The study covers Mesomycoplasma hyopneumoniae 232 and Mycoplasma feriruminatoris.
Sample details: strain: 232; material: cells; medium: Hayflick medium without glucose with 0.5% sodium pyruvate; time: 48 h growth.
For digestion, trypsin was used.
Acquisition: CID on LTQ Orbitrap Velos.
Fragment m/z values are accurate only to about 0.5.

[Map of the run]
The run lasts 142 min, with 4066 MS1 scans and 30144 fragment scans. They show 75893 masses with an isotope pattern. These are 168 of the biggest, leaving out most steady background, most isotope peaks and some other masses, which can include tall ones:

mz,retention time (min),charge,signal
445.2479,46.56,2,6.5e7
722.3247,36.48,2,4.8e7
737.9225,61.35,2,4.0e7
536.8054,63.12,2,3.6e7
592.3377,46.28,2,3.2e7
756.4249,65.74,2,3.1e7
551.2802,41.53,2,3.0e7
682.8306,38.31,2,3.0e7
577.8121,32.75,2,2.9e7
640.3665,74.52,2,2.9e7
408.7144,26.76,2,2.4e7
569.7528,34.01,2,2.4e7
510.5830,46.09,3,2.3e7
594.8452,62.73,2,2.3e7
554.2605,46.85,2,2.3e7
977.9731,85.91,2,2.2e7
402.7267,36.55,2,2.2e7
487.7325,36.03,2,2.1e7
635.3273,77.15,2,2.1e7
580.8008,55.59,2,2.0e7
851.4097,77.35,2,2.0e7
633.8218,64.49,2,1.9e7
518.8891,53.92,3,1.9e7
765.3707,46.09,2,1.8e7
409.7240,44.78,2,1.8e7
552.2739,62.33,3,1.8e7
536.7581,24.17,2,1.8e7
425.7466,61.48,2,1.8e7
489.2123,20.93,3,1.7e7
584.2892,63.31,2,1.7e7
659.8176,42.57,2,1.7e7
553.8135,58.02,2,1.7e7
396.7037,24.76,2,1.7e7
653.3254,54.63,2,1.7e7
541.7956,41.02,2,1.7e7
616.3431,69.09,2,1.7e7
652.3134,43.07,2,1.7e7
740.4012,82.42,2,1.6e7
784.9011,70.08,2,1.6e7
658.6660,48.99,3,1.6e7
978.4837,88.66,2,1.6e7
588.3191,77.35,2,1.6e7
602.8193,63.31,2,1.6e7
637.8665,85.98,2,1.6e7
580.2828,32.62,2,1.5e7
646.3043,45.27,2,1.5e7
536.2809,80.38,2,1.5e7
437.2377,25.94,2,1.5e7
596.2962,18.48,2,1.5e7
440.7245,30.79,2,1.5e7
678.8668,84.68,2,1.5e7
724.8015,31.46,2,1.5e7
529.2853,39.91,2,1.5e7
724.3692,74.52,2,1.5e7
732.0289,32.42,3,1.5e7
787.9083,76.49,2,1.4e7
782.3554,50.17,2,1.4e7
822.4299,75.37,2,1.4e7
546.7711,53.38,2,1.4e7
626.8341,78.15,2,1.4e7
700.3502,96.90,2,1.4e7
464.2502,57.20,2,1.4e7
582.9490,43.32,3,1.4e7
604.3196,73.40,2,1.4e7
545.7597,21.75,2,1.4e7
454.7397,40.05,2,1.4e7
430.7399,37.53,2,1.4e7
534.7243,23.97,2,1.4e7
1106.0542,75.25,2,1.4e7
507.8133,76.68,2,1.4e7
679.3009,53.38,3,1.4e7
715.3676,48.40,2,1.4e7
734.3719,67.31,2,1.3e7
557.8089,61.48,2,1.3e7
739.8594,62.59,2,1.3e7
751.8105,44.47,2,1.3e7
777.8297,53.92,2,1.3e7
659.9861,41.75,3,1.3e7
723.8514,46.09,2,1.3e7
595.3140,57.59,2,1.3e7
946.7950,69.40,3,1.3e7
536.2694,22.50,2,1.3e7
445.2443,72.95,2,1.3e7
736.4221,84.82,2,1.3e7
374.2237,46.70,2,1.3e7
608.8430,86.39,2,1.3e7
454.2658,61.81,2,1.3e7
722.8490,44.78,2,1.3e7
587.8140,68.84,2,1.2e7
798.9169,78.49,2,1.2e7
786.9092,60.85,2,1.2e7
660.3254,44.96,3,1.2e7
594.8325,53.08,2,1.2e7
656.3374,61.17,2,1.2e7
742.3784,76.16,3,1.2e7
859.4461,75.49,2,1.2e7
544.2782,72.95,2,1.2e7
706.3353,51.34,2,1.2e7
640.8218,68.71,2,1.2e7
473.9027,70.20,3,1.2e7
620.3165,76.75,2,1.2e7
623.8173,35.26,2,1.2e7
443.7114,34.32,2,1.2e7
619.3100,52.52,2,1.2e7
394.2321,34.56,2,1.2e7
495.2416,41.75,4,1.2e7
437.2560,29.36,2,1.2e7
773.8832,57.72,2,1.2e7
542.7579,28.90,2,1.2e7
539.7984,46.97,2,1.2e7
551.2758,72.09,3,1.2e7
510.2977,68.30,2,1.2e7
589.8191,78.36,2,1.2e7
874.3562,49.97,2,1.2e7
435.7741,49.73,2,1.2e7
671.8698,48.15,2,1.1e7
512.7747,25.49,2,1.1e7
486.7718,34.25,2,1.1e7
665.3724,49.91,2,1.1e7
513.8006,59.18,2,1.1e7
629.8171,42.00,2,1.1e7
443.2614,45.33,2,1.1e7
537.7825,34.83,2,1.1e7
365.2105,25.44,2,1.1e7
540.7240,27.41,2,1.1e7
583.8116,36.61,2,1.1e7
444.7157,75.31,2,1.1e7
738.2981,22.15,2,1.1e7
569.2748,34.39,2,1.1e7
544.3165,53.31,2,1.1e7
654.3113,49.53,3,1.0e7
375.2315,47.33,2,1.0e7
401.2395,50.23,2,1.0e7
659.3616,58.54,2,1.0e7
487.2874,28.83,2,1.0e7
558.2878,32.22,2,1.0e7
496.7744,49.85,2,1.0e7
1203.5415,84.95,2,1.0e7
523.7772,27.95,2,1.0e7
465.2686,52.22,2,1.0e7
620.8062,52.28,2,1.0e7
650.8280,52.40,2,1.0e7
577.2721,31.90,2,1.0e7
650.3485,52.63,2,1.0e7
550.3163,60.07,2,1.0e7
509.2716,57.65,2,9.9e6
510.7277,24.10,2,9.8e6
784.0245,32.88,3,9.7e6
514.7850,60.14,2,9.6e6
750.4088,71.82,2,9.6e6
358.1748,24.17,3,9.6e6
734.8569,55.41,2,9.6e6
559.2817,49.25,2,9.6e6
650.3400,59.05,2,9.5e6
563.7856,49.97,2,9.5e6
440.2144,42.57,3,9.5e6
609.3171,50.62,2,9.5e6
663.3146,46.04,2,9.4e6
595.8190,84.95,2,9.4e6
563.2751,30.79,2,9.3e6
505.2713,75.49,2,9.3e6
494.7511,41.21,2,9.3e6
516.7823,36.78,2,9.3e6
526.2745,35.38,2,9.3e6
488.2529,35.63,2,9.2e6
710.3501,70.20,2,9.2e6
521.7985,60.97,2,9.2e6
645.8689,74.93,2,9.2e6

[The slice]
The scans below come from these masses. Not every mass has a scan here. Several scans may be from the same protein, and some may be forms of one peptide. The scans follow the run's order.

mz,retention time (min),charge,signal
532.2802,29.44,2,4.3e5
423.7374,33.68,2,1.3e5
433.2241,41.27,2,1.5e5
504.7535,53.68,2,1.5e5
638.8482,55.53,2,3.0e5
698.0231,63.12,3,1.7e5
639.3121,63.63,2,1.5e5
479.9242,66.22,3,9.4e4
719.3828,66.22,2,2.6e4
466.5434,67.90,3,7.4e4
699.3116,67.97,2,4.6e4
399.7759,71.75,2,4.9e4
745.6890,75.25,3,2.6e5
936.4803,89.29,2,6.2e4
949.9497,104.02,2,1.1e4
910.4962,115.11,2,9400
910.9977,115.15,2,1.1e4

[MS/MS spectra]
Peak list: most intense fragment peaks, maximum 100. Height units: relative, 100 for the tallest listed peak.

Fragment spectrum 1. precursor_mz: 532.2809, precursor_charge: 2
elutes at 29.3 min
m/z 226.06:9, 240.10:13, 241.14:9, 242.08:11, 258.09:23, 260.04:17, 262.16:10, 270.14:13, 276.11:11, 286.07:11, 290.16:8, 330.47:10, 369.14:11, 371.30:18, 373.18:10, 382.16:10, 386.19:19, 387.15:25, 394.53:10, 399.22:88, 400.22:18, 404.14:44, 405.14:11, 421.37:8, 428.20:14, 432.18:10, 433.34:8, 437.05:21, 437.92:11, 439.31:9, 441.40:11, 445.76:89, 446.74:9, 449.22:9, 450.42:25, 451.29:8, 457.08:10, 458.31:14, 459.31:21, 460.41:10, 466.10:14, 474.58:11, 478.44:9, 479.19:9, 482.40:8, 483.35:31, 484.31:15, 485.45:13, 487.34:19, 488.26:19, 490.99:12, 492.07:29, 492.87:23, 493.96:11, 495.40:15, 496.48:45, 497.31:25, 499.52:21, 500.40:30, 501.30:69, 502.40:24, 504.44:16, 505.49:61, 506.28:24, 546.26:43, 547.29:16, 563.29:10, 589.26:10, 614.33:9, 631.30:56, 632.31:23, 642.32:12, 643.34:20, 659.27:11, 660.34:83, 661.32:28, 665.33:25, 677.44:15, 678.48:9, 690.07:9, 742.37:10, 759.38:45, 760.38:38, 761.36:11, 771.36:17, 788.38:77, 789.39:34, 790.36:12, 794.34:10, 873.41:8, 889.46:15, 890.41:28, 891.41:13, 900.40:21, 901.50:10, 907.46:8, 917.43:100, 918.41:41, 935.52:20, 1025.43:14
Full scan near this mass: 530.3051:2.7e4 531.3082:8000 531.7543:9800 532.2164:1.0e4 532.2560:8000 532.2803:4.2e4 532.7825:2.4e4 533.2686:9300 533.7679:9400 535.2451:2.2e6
Labelled peaks:
| m/z | ion |
|---|---|
| 258.09 | y2-H2O |
| 270.14 | b2 |
| 276.11 | y2 |
| 371.30 | a3 |
| 382.16 | b3-NH3 |
| 387.15 | y3-NH3 |
| 399.22 | b3 |
| 400.22 | b3 13C |
| 404.14 | y3 |
| 405.14 | y3 13C |
| 546.26 | b4 |
| 547.29 | b4 13C |
| 642.32 | b5-H2O |
| 643.34 | b5-NH3 |
| 660.34 | b5 |
| 661.32 | b5 13C |
| 665.33 | y5 |
| 771.36 | b6-NH3 |
| 788.38 | b6 |
| 789.39 | b6 13C |
| 794.34 | y6 |
| 889.46 | y7-H2O or a7 |
| 890.41 | y7-NH3 |
| 891.41 | y7-NH3 13C |
| 900.40 | b7-NH3 |
| 901.50 | b7-NH3 13C |
| 907.46 | y7 |
| 917.43 | b7 |
| 918.41 | b7 13C |
Top candidate: RIEFNQEK (probable)
Protein: Ribose ABC transporter (rbsC, Q601Q5, Mesomycoplasma hyopneumoniae)

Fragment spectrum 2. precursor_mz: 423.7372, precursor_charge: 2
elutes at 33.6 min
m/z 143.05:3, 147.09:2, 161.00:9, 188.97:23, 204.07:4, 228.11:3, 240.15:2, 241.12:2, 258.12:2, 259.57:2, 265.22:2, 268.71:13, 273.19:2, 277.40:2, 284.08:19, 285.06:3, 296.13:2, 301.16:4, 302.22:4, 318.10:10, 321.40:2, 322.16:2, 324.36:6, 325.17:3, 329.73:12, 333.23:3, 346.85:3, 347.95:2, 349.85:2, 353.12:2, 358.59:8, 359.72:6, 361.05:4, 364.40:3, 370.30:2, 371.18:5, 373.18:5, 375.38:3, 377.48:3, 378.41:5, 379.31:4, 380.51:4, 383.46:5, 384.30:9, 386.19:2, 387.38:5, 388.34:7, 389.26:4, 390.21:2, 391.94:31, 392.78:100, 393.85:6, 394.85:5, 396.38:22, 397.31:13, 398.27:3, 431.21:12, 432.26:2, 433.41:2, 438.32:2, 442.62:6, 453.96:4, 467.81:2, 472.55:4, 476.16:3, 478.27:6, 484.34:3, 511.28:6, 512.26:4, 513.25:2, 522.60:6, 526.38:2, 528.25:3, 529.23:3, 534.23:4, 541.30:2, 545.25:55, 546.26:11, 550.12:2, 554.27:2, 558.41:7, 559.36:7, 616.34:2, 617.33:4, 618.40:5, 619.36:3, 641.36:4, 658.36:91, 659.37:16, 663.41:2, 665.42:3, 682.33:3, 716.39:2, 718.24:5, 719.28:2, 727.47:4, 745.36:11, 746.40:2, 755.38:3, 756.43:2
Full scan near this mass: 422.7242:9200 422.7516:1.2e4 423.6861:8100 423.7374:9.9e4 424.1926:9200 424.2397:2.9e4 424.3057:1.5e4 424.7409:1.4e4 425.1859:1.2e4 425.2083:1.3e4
Labelled peaks:
| m/z | ion |
|---|---|
| 147.09 | y1 |
| 161.00 | a2 |
| 188.97 | b2 |
| 204.07 | y2 |
| 284.08 | b3-H2O |
| 318.10 | y3 |
| 329.73 | y6++ |
| 431.21 | y4 |
| 432.26 | y4 13C |
| 511.28 | b5-H2O |
| 528.25 | y5-NH3 |
| 529.23 | b5 |
| 545.25 | y5 |
| 546.26 | y5 13C |
| 641.36 | y6-NH3 |
| 658.36 | y6 |
| 659.37 | y6 13C |
| 682.33 | b7-H2O |
| 745.36 | y7 |
| 746.40 | y7 13C |
Top candidate: TSLNLNGK (confident)
Protein: Uncharacterized protein (mhp108, Q601U3, Mesomycoplasma hyopneumoniae)

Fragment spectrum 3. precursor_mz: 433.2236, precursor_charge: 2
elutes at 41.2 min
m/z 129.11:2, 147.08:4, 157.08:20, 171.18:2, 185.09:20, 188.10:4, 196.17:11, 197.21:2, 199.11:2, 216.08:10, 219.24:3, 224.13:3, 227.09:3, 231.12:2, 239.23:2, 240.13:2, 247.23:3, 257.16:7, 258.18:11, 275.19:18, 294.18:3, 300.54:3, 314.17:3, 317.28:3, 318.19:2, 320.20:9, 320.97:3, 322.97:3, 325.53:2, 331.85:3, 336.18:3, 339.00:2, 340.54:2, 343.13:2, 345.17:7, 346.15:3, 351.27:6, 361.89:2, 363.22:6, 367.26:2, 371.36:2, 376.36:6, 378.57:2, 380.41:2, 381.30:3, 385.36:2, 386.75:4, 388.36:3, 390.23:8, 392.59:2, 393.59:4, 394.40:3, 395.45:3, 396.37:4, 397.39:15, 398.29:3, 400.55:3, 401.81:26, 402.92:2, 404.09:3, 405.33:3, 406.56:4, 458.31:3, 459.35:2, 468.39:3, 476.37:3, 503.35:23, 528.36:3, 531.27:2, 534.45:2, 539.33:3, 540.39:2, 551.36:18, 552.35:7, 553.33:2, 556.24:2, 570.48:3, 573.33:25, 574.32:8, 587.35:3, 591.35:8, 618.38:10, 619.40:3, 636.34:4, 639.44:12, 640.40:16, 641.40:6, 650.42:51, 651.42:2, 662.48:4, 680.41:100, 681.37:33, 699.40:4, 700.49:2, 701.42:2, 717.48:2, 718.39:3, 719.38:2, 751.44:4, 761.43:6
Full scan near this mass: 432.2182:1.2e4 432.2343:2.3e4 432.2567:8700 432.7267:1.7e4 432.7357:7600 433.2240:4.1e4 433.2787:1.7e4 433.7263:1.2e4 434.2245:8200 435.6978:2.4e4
Labelled peaks:
| m/z | ion |
|---|---|
| 129.11 | y1-H2O |
| 147.08 | y1 |
| 188.10 | a2 |
| 199.11 | b2-NH3 |
| 216.08 | b2 |
| 257.16 | y2-H2O |
| 258.18 | y2-NH3 |
| 275.19 | y2 |
| 345.17 | b3-H2O |
| 363.22 | b3 |
| 390.23 | y3 |
| 458.31 | b4-H2O |
| 476.37 | b4 |
| 503.35 | y4 |
| 573.33 | b5-H2O |
| 591.35 | b5 |
| 650.42 | y5 |
| 651.42 | y5 13C |
| 751.44 | y6 |
Top candidate: NTFLDQK (confident)
Protein: Ribose ABC transporter (rbsC, Q601Q5, Mesomycoplasma hyopneumoniae)

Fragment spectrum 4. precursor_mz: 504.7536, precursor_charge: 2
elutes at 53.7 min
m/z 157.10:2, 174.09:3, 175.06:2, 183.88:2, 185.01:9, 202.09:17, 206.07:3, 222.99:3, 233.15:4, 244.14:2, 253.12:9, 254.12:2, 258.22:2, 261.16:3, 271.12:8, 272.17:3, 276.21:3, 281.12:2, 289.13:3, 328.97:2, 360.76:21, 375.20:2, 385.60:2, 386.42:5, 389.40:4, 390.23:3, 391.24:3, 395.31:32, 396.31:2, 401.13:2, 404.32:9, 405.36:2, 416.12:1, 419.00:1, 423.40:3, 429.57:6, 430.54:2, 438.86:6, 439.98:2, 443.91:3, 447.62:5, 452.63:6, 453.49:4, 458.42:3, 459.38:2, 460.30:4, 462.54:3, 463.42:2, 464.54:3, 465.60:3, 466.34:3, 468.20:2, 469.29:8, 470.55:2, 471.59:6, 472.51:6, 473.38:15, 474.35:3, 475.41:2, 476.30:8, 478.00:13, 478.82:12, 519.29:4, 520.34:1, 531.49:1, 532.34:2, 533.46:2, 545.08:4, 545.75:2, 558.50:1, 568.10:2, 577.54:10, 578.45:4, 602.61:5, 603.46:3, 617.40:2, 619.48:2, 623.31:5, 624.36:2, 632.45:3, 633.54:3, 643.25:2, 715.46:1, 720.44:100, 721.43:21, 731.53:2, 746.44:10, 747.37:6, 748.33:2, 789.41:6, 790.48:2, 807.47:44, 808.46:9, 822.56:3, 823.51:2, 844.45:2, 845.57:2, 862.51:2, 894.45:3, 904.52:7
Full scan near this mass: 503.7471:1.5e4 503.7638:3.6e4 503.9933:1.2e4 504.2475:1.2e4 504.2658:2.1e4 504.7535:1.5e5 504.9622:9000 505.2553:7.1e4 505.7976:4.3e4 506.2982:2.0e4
Labelled peaks:
| m/z | ion |
|---|---|
| 174.09 | a2 |
| 185.01 | b2-NH3 |
| 202.09 | b2 |
| 261.16 | a3 |
| 271.12 | b3-H2O |
| 276.21 | y2 |
| 289.13 | b3 |
| 360.76 | y6++ |
| 389.40 | y3 |
| 395.31 | y7-H2O++ |
| 404.32 | y7++ |
| 476.30 | y4 |
| 623.31 | y5 |
| 624.36 | y5 13C |
| 720.44 | y6 |
| 721.43 | y6 13C |
| 789.41 | y7-H2O |
| 807.47 | y7 |
| 808.46 | y7 13C |
| 894.45 | y8 |
Top candidate: NSSPFSLEK (confident)
Protein: Uncharacterized protein (mhp108, Q601U3, Mesomycoplasma hyopneumoniae)

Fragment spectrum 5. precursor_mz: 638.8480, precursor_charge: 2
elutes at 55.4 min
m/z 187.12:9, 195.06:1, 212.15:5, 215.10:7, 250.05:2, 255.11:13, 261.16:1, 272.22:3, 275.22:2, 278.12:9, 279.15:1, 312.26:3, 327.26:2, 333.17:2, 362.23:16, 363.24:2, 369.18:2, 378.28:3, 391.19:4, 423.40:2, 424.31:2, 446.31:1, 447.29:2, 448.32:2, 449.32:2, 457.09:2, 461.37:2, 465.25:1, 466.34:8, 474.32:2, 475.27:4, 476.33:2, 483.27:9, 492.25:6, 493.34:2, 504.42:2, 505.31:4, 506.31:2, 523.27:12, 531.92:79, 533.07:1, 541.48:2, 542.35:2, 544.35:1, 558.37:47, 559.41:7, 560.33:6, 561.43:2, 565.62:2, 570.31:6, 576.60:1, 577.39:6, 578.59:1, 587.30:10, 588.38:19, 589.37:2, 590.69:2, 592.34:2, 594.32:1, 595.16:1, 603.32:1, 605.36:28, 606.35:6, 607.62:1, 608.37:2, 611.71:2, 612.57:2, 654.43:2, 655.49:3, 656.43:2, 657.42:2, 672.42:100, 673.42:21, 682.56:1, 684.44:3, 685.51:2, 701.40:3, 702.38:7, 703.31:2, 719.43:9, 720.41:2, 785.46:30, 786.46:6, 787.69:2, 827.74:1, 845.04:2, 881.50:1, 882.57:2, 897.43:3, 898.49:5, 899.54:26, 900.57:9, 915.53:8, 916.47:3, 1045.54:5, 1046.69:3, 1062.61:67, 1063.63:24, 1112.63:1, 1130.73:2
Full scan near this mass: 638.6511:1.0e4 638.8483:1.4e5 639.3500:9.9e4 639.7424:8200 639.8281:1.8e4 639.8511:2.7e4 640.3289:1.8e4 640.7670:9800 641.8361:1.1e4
Labelled peaks:
| m/z | ion |
|---|---|
| 187.12 | a2 |
| 215.10 | b2 |
| 362.23 | y3 |
| 363.24 | y3 13C |
| 378.28 | b3 |
| 474.32 | b4-H2O |
| 475.27 | b4-NH3 |
| 492.25 | b4 |
| 493.34 | b4 13C |
| 523.27 | y9-H2O++ or y9-NH3++ |
| 531.92 | y9++ |
| 558.37 | y5 |
| 559.41 | y5 13C |
| 577.39 | a5 |
| 587.30 | b5-H2O |
| 588.38 | b5-NH3 or y10++ |
| 605.36 | b5 |
| 606.35 | b5 13C |
| 654.43 | y6-H2O |
| 672.42 | y6 |
| 673.42 | y6 13C |
| 701.40 | b6-H2O |
| 702.38 | b6-NH3 |
| 703.31 | b6-NH3 13C |
| 719.43 | b6 |
| 720.41 | b6 13C |
| 785.46 | y7 |
| 786.46 | y7 13C |
| 897.43 | b8-H2O |
| 898.49 | b8-NH3 |
| 899.54 | y8 |
| 900.57 | y8 13C |
| 915.53 | b8 |
| 916.47 | b8 13C |
| 1045.54 | y9-NH3 |
| 1046.69 | y9-NH3 13C |
| 1062.61 | y9 |
| 1063.63 | y9 13C |
Top candidate: TIYNINPVSQK (confident)
Protein: Uncharacterized protein (mhp108, Q601U3, Mesomycoplasma hyopneumoniae)

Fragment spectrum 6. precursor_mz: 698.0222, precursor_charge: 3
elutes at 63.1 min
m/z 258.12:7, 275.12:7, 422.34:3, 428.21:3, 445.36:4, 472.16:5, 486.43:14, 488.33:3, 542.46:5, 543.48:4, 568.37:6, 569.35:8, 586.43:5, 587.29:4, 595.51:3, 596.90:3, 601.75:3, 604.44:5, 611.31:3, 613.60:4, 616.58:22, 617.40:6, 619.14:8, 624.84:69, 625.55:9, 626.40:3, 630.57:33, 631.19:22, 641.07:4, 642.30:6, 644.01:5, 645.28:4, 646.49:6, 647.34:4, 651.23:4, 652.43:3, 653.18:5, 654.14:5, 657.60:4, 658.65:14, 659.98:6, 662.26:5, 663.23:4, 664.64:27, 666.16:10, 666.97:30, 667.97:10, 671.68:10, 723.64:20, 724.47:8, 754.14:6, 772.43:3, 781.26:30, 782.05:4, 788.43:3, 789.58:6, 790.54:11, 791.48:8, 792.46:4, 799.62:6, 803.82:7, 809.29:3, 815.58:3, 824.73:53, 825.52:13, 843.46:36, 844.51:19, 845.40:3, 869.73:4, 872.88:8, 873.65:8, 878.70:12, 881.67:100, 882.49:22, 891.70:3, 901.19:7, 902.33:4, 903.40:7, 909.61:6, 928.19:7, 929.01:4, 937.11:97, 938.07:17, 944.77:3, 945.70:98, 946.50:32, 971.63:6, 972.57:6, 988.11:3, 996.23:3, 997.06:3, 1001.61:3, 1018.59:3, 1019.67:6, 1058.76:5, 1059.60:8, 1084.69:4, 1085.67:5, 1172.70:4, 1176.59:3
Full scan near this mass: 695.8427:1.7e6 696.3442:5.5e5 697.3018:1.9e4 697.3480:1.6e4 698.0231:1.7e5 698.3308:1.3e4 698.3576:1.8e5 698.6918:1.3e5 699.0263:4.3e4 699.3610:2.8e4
Labelled peaks:
| m/z | ion |
|---|---|
| 275.12 | y2 |
| 486.43 | y8++ |
| 616.58 | y10++ or b11-H2O++ |
| 625.55 | b11++ |
| 630.57 | y16+++ |
| 664.64 | y17+++ |
| 666.97 | y11++ |
| 723.64 | y12++ |
| 781.26 | y13++ |
| 824.73 | y14++ |
| 843.46 | y7 |
| 844.51 | y7 13C |
| 881.67 | y15++ |
| 945.70 | y16++ |
| 971.63 | y8 |
| 1084.69 | y9 |
Top candidate: TTQNSDITFIKPENLDQK (confident)
Protein: Uncharacterized protein (mhp108, Q601U3, Mesomycoplasma hyopneumoniae)

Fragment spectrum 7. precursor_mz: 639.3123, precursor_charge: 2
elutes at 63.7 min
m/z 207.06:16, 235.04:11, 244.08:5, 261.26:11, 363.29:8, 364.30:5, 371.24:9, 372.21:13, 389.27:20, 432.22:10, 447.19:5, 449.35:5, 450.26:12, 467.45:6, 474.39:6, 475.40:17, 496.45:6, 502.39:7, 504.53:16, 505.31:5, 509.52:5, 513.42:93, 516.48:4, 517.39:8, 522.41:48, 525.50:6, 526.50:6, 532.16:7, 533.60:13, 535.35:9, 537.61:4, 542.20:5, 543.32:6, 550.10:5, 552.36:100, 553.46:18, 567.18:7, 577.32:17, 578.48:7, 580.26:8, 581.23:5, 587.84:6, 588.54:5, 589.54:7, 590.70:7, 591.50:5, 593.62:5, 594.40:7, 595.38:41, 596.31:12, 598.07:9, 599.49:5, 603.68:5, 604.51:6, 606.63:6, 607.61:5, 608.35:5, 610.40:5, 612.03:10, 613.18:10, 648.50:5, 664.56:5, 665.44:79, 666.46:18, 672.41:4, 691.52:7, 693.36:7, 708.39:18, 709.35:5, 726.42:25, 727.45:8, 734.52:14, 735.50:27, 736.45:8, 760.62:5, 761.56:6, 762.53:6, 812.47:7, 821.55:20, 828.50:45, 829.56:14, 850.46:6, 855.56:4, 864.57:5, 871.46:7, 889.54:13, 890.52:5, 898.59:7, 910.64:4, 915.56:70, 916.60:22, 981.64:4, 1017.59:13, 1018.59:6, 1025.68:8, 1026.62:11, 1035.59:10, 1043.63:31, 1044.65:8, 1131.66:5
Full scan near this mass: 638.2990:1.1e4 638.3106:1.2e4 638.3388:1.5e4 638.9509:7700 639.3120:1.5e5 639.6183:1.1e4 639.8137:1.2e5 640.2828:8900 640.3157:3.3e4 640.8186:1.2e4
Labelled peaks:
| m/z | ion |
|---|---|
| 207.06 | a2 |
| 235.04 | b2 |
| 261.26 | y2 |
| 363.29 | b3 |
| 371.24 | y3-H2O |
| 372.21 | y3-NH3 |
| 389.27 | y3 |
| 432.22 | b4-H2O |
| 450.26 | b4 |
| 513.42 | y8-H2O++ |
| 522.41 | y8++ |
| 535.35 | y4-NH3 |
| 552.36 | y4 |
| 553.46 | y4 13C |
| 648.50 | y5-NH3 |
| 665.44 | y5 |
| 666.46 | y5 13C |
| 708.39 | b6-H2O |
| 726.42 | b6 |
| 727.45 | b6 13C |
| 828.50 | y6 |
| 829.56 | y6 13C |
| 871.46 | b7-H2O |
| 889.54 | b7 |
| 890.52 | b7 13C |
| 898.59 | y7-NH3 |
| 915.56 | y7 |
| 916.60 | y7 13C |
| 1017.59 | b8 |
| 1018.59 | b8 13C |
| 1026.62 | y8-NH3 |
| 1043.63 | y8 |
| 1044.65 | y8 13C |
| 1131.66 | b9 |
Top candidate: SFQSYLYQNK (confident)
Protein: Uncharacterized protein (mhp108, Q601U3, Mesomycoplasma hyopneumoniae)

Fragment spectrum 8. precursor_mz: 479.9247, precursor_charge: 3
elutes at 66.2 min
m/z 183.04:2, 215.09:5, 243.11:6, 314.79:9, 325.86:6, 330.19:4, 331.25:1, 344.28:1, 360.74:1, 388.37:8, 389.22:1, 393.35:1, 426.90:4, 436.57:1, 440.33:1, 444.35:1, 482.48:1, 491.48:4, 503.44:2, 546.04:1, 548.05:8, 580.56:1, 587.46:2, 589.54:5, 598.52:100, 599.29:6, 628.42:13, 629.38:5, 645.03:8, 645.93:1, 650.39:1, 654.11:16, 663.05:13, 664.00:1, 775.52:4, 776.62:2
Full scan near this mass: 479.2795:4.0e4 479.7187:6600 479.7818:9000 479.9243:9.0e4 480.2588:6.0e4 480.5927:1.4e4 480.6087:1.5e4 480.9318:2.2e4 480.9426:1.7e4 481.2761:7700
Labelled peaks:
| m/z | ion |
|---|---|
| 215.09 | a2 |
| 243.11 | b2 |
| 325.86 | y5++ |
| 426.90 | y7++ |
| 491.48 | y8++ |
| 548.05 | y9++ |
| 589.54 | y10-H2O++ |
| 598.52 | y10++ |
| 654.11 | y11-H2O++ |
| 663.05 | y11++ |
Top candidate: LETLESDFSLRK (confident)
Protein: Ribose ABC transporter (rbsC, Q601Q5, Mesomycoplasma hyopneumoniae)

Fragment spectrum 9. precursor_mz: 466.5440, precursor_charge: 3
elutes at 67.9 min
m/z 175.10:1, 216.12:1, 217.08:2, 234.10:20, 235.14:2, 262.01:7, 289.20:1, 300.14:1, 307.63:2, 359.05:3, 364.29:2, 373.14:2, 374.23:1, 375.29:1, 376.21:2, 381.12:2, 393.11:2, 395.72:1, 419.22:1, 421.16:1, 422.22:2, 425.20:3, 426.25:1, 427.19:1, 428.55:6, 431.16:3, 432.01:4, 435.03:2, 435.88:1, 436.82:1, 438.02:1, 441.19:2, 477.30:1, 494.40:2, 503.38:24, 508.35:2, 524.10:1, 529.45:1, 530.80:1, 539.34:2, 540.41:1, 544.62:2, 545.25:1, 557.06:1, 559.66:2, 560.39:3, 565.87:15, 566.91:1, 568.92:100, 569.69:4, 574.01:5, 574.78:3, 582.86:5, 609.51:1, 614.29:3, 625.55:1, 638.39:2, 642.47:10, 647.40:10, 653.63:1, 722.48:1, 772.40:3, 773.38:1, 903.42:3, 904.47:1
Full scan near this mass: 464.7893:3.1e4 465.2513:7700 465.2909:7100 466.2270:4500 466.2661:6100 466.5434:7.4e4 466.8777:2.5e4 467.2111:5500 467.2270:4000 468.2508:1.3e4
Labelled peaks:
| m/z | ion |
|---|---|
| 217.08 | y2-NH3 |
| 234.10 | y2 |
| 262.01 | b2 |
| 307.63 | y5++ |
| 503.38 | y8++ |
| 568.92 | y9++ |
| 582.86 | b9++ |
| 614.29 | y5 |
| 642.47 | y10++ |
| 903.42 | b7-H2O |
| 904.47 | b7-H2O 13C |
Top candidate: NFMDYIHQDSK (confident)
Protein: Ribose ABC transporter (rbsC, Q601Q5, Mesomycoplasma hyopneumoniae)

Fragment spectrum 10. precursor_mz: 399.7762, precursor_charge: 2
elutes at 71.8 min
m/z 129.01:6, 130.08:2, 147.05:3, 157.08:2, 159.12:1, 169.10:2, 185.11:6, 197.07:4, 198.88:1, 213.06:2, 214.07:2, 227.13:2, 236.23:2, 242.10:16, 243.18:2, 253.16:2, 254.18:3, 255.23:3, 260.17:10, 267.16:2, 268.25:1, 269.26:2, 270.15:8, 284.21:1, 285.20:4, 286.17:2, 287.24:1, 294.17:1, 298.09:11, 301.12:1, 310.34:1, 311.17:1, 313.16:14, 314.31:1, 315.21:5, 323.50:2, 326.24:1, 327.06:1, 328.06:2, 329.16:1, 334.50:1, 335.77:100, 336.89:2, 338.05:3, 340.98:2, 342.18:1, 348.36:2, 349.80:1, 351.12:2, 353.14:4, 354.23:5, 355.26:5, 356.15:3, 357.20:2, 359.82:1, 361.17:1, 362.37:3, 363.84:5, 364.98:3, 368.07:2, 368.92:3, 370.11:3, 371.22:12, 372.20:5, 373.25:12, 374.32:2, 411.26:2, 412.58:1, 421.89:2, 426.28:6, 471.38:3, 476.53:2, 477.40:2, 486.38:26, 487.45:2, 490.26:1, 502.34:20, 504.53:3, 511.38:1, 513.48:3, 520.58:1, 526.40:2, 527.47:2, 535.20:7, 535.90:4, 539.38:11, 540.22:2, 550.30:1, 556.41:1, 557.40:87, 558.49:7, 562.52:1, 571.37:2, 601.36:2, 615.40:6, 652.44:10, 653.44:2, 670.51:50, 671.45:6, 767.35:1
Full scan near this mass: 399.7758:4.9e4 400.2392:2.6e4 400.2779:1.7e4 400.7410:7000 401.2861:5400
Labelled peaks:
| m/z | ion |
|---|---|
| 147.05 | y1 |
| 242.10 | b3 |
| 260.17 | y2 |
| 285.20 | a4 |
| 313.16 | b4 |
| 335.77 | y6++ |
| 371.22 | y7++ |
| 373.25 | y3 |
| 374.32 | y3 13C |
| 426.28 | b5 |
| 486.38 | y4 |
| 487.45 | y4 13C |
| 539.38 | b6 |
| 540.22 | b6 13C |
| 557.40 | y5 |
| 558.49 | y5 13C |
| 652.44 | b7 |
| 670.51 | y6 |
| 671.45 | y6 13C |
Top candidate: GAIAILLK (confident)
Protein: Ribose ABC transporter (rbsC, Q601Q5, Mesomycoplasma hyopneumoniae)

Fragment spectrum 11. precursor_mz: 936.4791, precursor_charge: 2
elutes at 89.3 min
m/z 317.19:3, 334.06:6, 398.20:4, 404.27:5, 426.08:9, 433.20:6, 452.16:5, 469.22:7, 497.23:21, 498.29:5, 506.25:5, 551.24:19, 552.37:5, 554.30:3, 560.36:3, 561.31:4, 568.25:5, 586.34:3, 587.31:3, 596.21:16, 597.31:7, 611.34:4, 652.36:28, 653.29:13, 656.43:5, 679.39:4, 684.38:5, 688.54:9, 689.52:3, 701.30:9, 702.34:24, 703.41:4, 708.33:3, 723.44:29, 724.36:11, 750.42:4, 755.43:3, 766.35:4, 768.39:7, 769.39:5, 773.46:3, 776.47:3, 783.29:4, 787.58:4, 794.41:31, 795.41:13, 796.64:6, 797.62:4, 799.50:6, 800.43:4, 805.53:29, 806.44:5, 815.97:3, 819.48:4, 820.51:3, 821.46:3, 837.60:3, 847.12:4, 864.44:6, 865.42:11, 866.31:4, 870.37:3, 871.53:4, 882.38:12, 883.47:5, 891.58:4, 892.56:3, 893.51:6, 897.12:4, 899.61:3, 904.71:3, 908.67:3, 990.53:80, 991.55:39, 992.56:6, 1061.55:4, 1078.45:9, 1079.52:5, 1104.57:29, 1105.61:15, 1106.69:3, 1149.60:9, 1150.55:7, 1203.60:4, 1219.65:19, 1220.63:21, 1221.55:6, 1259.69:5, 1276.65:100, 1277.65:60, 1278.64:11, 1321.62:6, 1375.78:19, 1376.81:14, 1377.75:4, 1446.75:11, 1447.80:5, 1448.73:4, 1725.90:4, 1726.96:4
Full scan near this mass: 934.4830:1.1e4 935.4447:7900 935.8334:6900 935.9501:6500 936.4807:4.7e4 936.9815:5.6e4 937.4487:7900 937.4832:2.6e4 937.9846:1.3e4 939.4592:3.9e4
Labelled peaks:
| m/z | ion |
|---|---|
| 317.19 | y3 |
| 398.20 | a3 |
| 404.27 | y4 |
| 426.08 | b3 |
| 469.22 | a4 |
| 497.23 | b4 |
| 498.29 | b4 13C |
| 551.24 | y5 |
| 552.37 | y5 13C |
| 568.25 | a5 |
| 596.21 | b5 |
| 597.31 | b5 13C |
| 652.36 | y6 |
| 653.29 | b6 |
| 688.54 | y14++ |
| 723.44 | y7 |
| 724.36 | y7 13C |
| 750.42 | b7-H2O |
| 768.39 | b7 |
| 776.47 | y8-H2O |
| 794.41 | y8 |
| 795.41 | y8 13C |
| 805.53 | y16++ |
| 864.44 | b8-H2O |
| 865.42 | b8-NH3 |
| 866.31 | b8-NH3 13C |
| 882.38 | b8 |
| 883.47 | b8 13C |
| 893.51 | y9 |
| 990.53 | y10 |
| 991.55 | y10 13C |
| 1061.55 | b10-NH3 |
| 1078.45 | b10 |
| 1079.52 | b10 13C |
| 1104.57 | y11 |
| 1105.61 | y11 13C |
| 1149.60 | b11 |
| 1150.55 | b11 13C |
| 1203.60 | b12-NH3 |
| 1219.65 | y12 |
| 1220.63 | b12 |
| 1221.55 | b12 13C |
| 1259.69 | y13-NH3 |
| 1276.65 | y13 |
| 1277.65 | y13 13C |
| 1321.62 | b13 |
| 1375.78 | y14 |
| 1376.81 | y14 13C |
| 1446.75 | y15 |
| 1447.80 | y15 13C |
| 1725.90 | b17 |
| 1726.96 | b17 13C |
Top candidate: YVYAVGDNPVAATFSGIK (confident)
Protein: Ribose ABC transporter (rbsC, Q601Q5, Mesomycoplasma hyopneumoniae)

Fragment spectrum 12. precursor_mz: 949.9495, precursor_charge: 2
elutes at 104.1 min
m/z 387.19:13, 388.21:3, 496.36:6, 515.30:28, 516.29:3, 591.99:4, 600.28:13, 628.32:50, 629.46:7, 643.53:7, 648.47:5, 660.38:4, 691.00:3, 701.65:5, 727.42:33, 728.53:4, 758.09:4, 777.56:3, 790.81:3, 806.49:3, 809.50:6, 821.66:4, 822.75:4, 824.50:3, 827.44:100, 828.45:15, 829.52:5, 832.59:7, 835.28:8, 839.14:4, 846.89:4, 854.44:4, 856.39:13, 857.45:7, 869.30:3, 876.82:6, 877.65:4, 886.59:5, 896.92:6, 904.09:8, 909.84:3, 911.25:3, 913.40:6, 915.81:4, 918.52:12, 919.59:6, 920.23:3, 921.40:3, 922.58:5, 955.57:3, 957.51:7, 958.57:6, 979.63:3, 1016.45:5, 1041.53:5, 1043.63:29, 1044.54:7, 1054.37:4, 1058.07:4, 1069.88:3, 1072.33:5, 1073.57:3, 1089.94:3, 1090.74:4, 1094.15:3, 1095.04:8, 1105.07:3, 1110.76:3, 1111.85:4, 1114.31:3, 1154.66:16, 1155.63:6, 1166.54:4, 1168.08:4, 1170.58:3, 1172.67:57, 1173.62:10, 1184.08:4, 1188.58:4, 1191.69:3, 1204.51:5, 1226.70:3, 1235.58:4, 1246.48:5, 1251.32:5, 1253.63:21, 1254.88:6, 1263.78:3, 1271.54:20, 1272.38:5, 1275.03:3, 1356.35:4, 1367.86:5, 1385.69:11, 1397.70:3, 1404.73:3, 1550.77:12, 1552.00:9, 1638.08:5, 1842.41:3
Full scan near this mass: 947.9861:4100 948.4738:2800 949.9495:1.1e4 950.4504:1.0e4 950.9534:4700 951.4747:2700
Labelled peaks:
| m/z | ion |
|---|---|
| 387.19 | b3 |
| 388.21 | b3 13C |
| 496.36 | y4 |
| 515.30 | b4 |
| 516.29 | b4 13C |
| 600.28 | a5 |
| 628.32 | b5 |
| 629.46 | b5 13C |
| 727.42 | b6 |
| 728.53 | b6 13C |
| 809.50 | y7-H2O |
| 827.44 | y7 |
| 856.39 | b7 |
| 857.45 | b7 13C |
| 957.51 | b8 |
| 1043.63 | y9 |
| 1172.67 | y10 |
| 1173.62 | y10 13C |
| 1253.63 | y11-H2O |
| 1271.54 | y11 |
| 1272.38 | y11 13C |
| 1385.69 | b12-H2O |
| 1550.77 | b13 |
Top candidate: [Gln->pyro-Glu]-QFQQIVETDPSFFSSR (confident)
Protein: Ribose ABC transporter (rbsC, Q601Q5, Mesomycoplasma hyopneumoniae)

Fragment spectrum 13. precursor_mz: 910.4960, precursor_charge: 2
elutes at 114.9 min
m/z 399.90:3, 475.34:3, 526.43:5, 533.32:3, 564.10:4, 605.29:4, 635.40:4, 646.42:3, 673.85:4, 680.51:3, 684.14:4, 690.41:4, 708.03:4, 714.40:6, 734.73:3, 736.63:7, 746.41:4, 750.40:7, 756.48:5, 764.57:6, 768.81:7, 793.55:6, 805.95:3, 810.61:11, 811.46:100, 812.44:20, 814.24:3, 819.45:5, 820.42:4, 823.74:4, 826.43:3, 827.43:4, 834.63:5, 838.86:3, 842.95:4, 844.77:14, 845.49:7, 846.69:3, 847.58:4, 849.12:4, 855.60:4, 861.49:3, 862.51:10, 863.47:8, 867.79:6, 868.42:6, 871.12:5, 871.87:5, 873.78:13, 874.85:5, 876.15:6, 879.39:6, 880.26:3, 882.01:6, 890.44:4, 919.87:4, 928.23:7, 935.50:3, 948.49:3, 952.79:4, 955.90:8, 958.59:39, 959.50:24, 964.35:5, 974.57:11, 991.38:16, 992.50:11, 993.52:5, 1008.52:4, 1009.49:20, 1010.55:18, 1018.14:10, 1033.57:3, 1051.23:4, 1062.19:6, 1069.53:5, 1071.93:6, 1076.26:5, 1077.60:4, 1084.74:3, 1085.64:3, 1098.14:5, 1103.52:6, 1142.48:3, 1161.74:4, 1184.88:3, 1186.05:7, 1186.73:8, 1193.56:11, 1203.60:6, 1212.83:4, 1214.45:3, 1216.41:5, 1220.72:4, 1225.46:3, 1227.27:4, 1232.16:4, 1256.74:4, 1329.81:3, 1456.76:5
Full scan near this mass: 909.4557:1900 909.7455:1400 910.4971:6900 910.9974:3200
Labelled peaks:
| m/z | ion |
|---|---|
| 635.40 | b6 |
| 714.40 | y6 |
| 810.61 | y14++ |
| 811.46 | y7 |
| 812.44 | y7 13C |
| 845.49 | b8-NH3 |
| 846.69 | b8-NH3 13C |
| 862.51 | b8 |
| 958.59 | y8 |
| 959.50 | y8 13C |
| 1009.49 | b9 |
| 1186.73 | b11-NH3 |
| 1203.60 | b11 |
| 1256.74 | y11 |
| 1456.76 | y13 |
Top candidate: SLYSLANLFPPELIDK (confident)
Protein: Uncharacterized protein (mhp108, Q601U3, Mesomycoplasma hyopneumoniae)

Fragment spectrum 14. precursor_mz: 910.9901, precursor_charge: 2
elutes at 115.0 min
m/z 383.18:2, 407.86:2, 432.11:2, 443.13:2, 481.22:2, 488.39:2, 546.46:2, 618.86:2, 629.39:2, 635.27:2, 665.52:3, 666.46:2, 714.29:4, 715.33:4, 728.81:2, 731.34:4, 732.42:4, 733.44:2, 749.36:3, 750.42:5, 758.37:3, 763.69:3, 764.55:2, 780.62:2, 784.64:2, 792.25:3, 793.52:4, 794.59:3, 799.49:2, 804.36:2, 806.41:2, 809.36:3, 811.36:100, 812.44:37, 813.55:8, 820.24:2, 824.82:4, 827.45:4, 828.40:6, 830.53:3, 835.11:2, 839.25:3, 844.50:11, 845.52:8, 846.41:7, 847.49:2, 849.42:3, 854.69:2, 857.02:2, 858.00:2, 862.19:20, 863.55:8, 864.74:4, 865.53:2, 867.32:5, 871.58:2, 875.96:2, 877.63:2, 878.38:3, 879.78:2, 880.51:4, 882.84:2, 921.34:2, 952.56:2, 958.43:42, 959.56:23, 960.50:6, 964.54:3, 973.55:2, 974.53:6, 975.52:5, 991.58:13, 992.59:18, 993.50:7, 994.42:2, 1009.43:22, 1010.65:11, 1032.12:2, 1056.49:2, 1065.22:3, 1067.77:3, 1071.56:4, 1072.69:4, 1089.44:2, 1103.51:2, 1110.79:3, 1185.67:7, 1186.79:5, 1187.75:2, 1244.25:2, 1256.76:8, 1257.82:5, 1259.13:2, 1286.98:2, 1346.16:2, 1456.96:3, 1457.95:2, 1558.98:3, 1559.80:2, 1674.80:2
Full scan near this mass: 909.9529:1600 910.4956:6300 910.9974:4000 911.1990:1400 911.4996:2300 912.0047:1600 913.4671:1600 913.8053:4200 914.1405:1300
Labelled peaks:
| m/z | ion |
|---|---|
| 488.39 | y4 |
| 546.46 | b5-H2O |
| 732.42 | b7-H2O |
| 750.42 | b7 |
| 793.52 | y7-H2O |
| 811.36 | y7 or y14++ |
| 863.55 | b8 |
| 864.74 | b8 13C |
| 958.43 | y8 |
| 959.56 | y8 13C |
| 992.59 | b9-H2O |
| 1071.56 | y9 |
| 1674.80 | b15 |
Top candidate: SLYSLAN[Deamidated]LFPPELIDK (unlikely)
Protein: Uncharacterized protein (mhp108, Q601U3, Mesomycoplasma hyopneumoniae), if the peptide is right

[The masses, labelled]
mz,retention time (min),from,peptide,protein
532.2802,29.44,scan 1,RIEFNQEK,rbsC
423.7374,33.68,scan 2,TSLNLNGK,mhp108
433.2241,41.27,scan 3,NTFLDQK,rbsC
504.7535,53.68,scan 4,NSSPFSLEK,mhp108
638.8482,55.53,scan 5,TIYNINPVSQK,mhp108
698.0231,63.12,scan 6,TTQNSDITFIKPENLDQK,mhp108
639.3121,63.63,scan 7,SFQSYLYQNK,mhp108
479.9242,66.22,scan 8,LETLESDFSLRK,rbsC
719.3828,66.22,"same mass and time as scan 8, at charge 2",LETLESDFSLRK,rbsC
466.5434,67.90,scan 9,NFMDYIHQDSK,rbsC
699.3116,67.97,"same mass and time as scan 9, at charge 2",NFMDYIHQDSK,rbsC
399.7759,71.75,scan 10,GAIAILLK,rbsC
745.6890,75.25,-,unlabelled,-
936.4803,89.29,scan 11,YVYAVGDNPVAATFSGIK,rbsC
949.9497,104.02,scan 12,[Gln->pyro-Glu]-QFQQIVETDPSFFSSR,rbsC
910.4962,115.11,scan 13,SLYSLANLFPPELIDK,mhp108
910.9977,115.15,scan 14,SLYSLAN[Deamidated]LFPPELIDK (only a guess),"mhp108, if the peptide is right"

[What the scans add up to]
- Scans 1, 3, 8, 9, 10, 11 and 12: 7 peptides of Ribose ABC transporter (rbsC, Q601Q5, Mesomycoplasma hyopneumoniae). These scans cover residues 39-46, 157-167, 176-191, 210-221, 225-231, 409-416 and 465-482 of its 604 residues.
- Scans 2, 4, 5, 6, 7 and 13: 6 peptides of Uncharacterized protein (mhp108, Q601U3, Mesomycoplasma hyopneumoniae). These scans cover residues 754-771, 798-807, 809-824, 872-880 and 918-936 of its 1010 residues. Scan 14 may belong here too.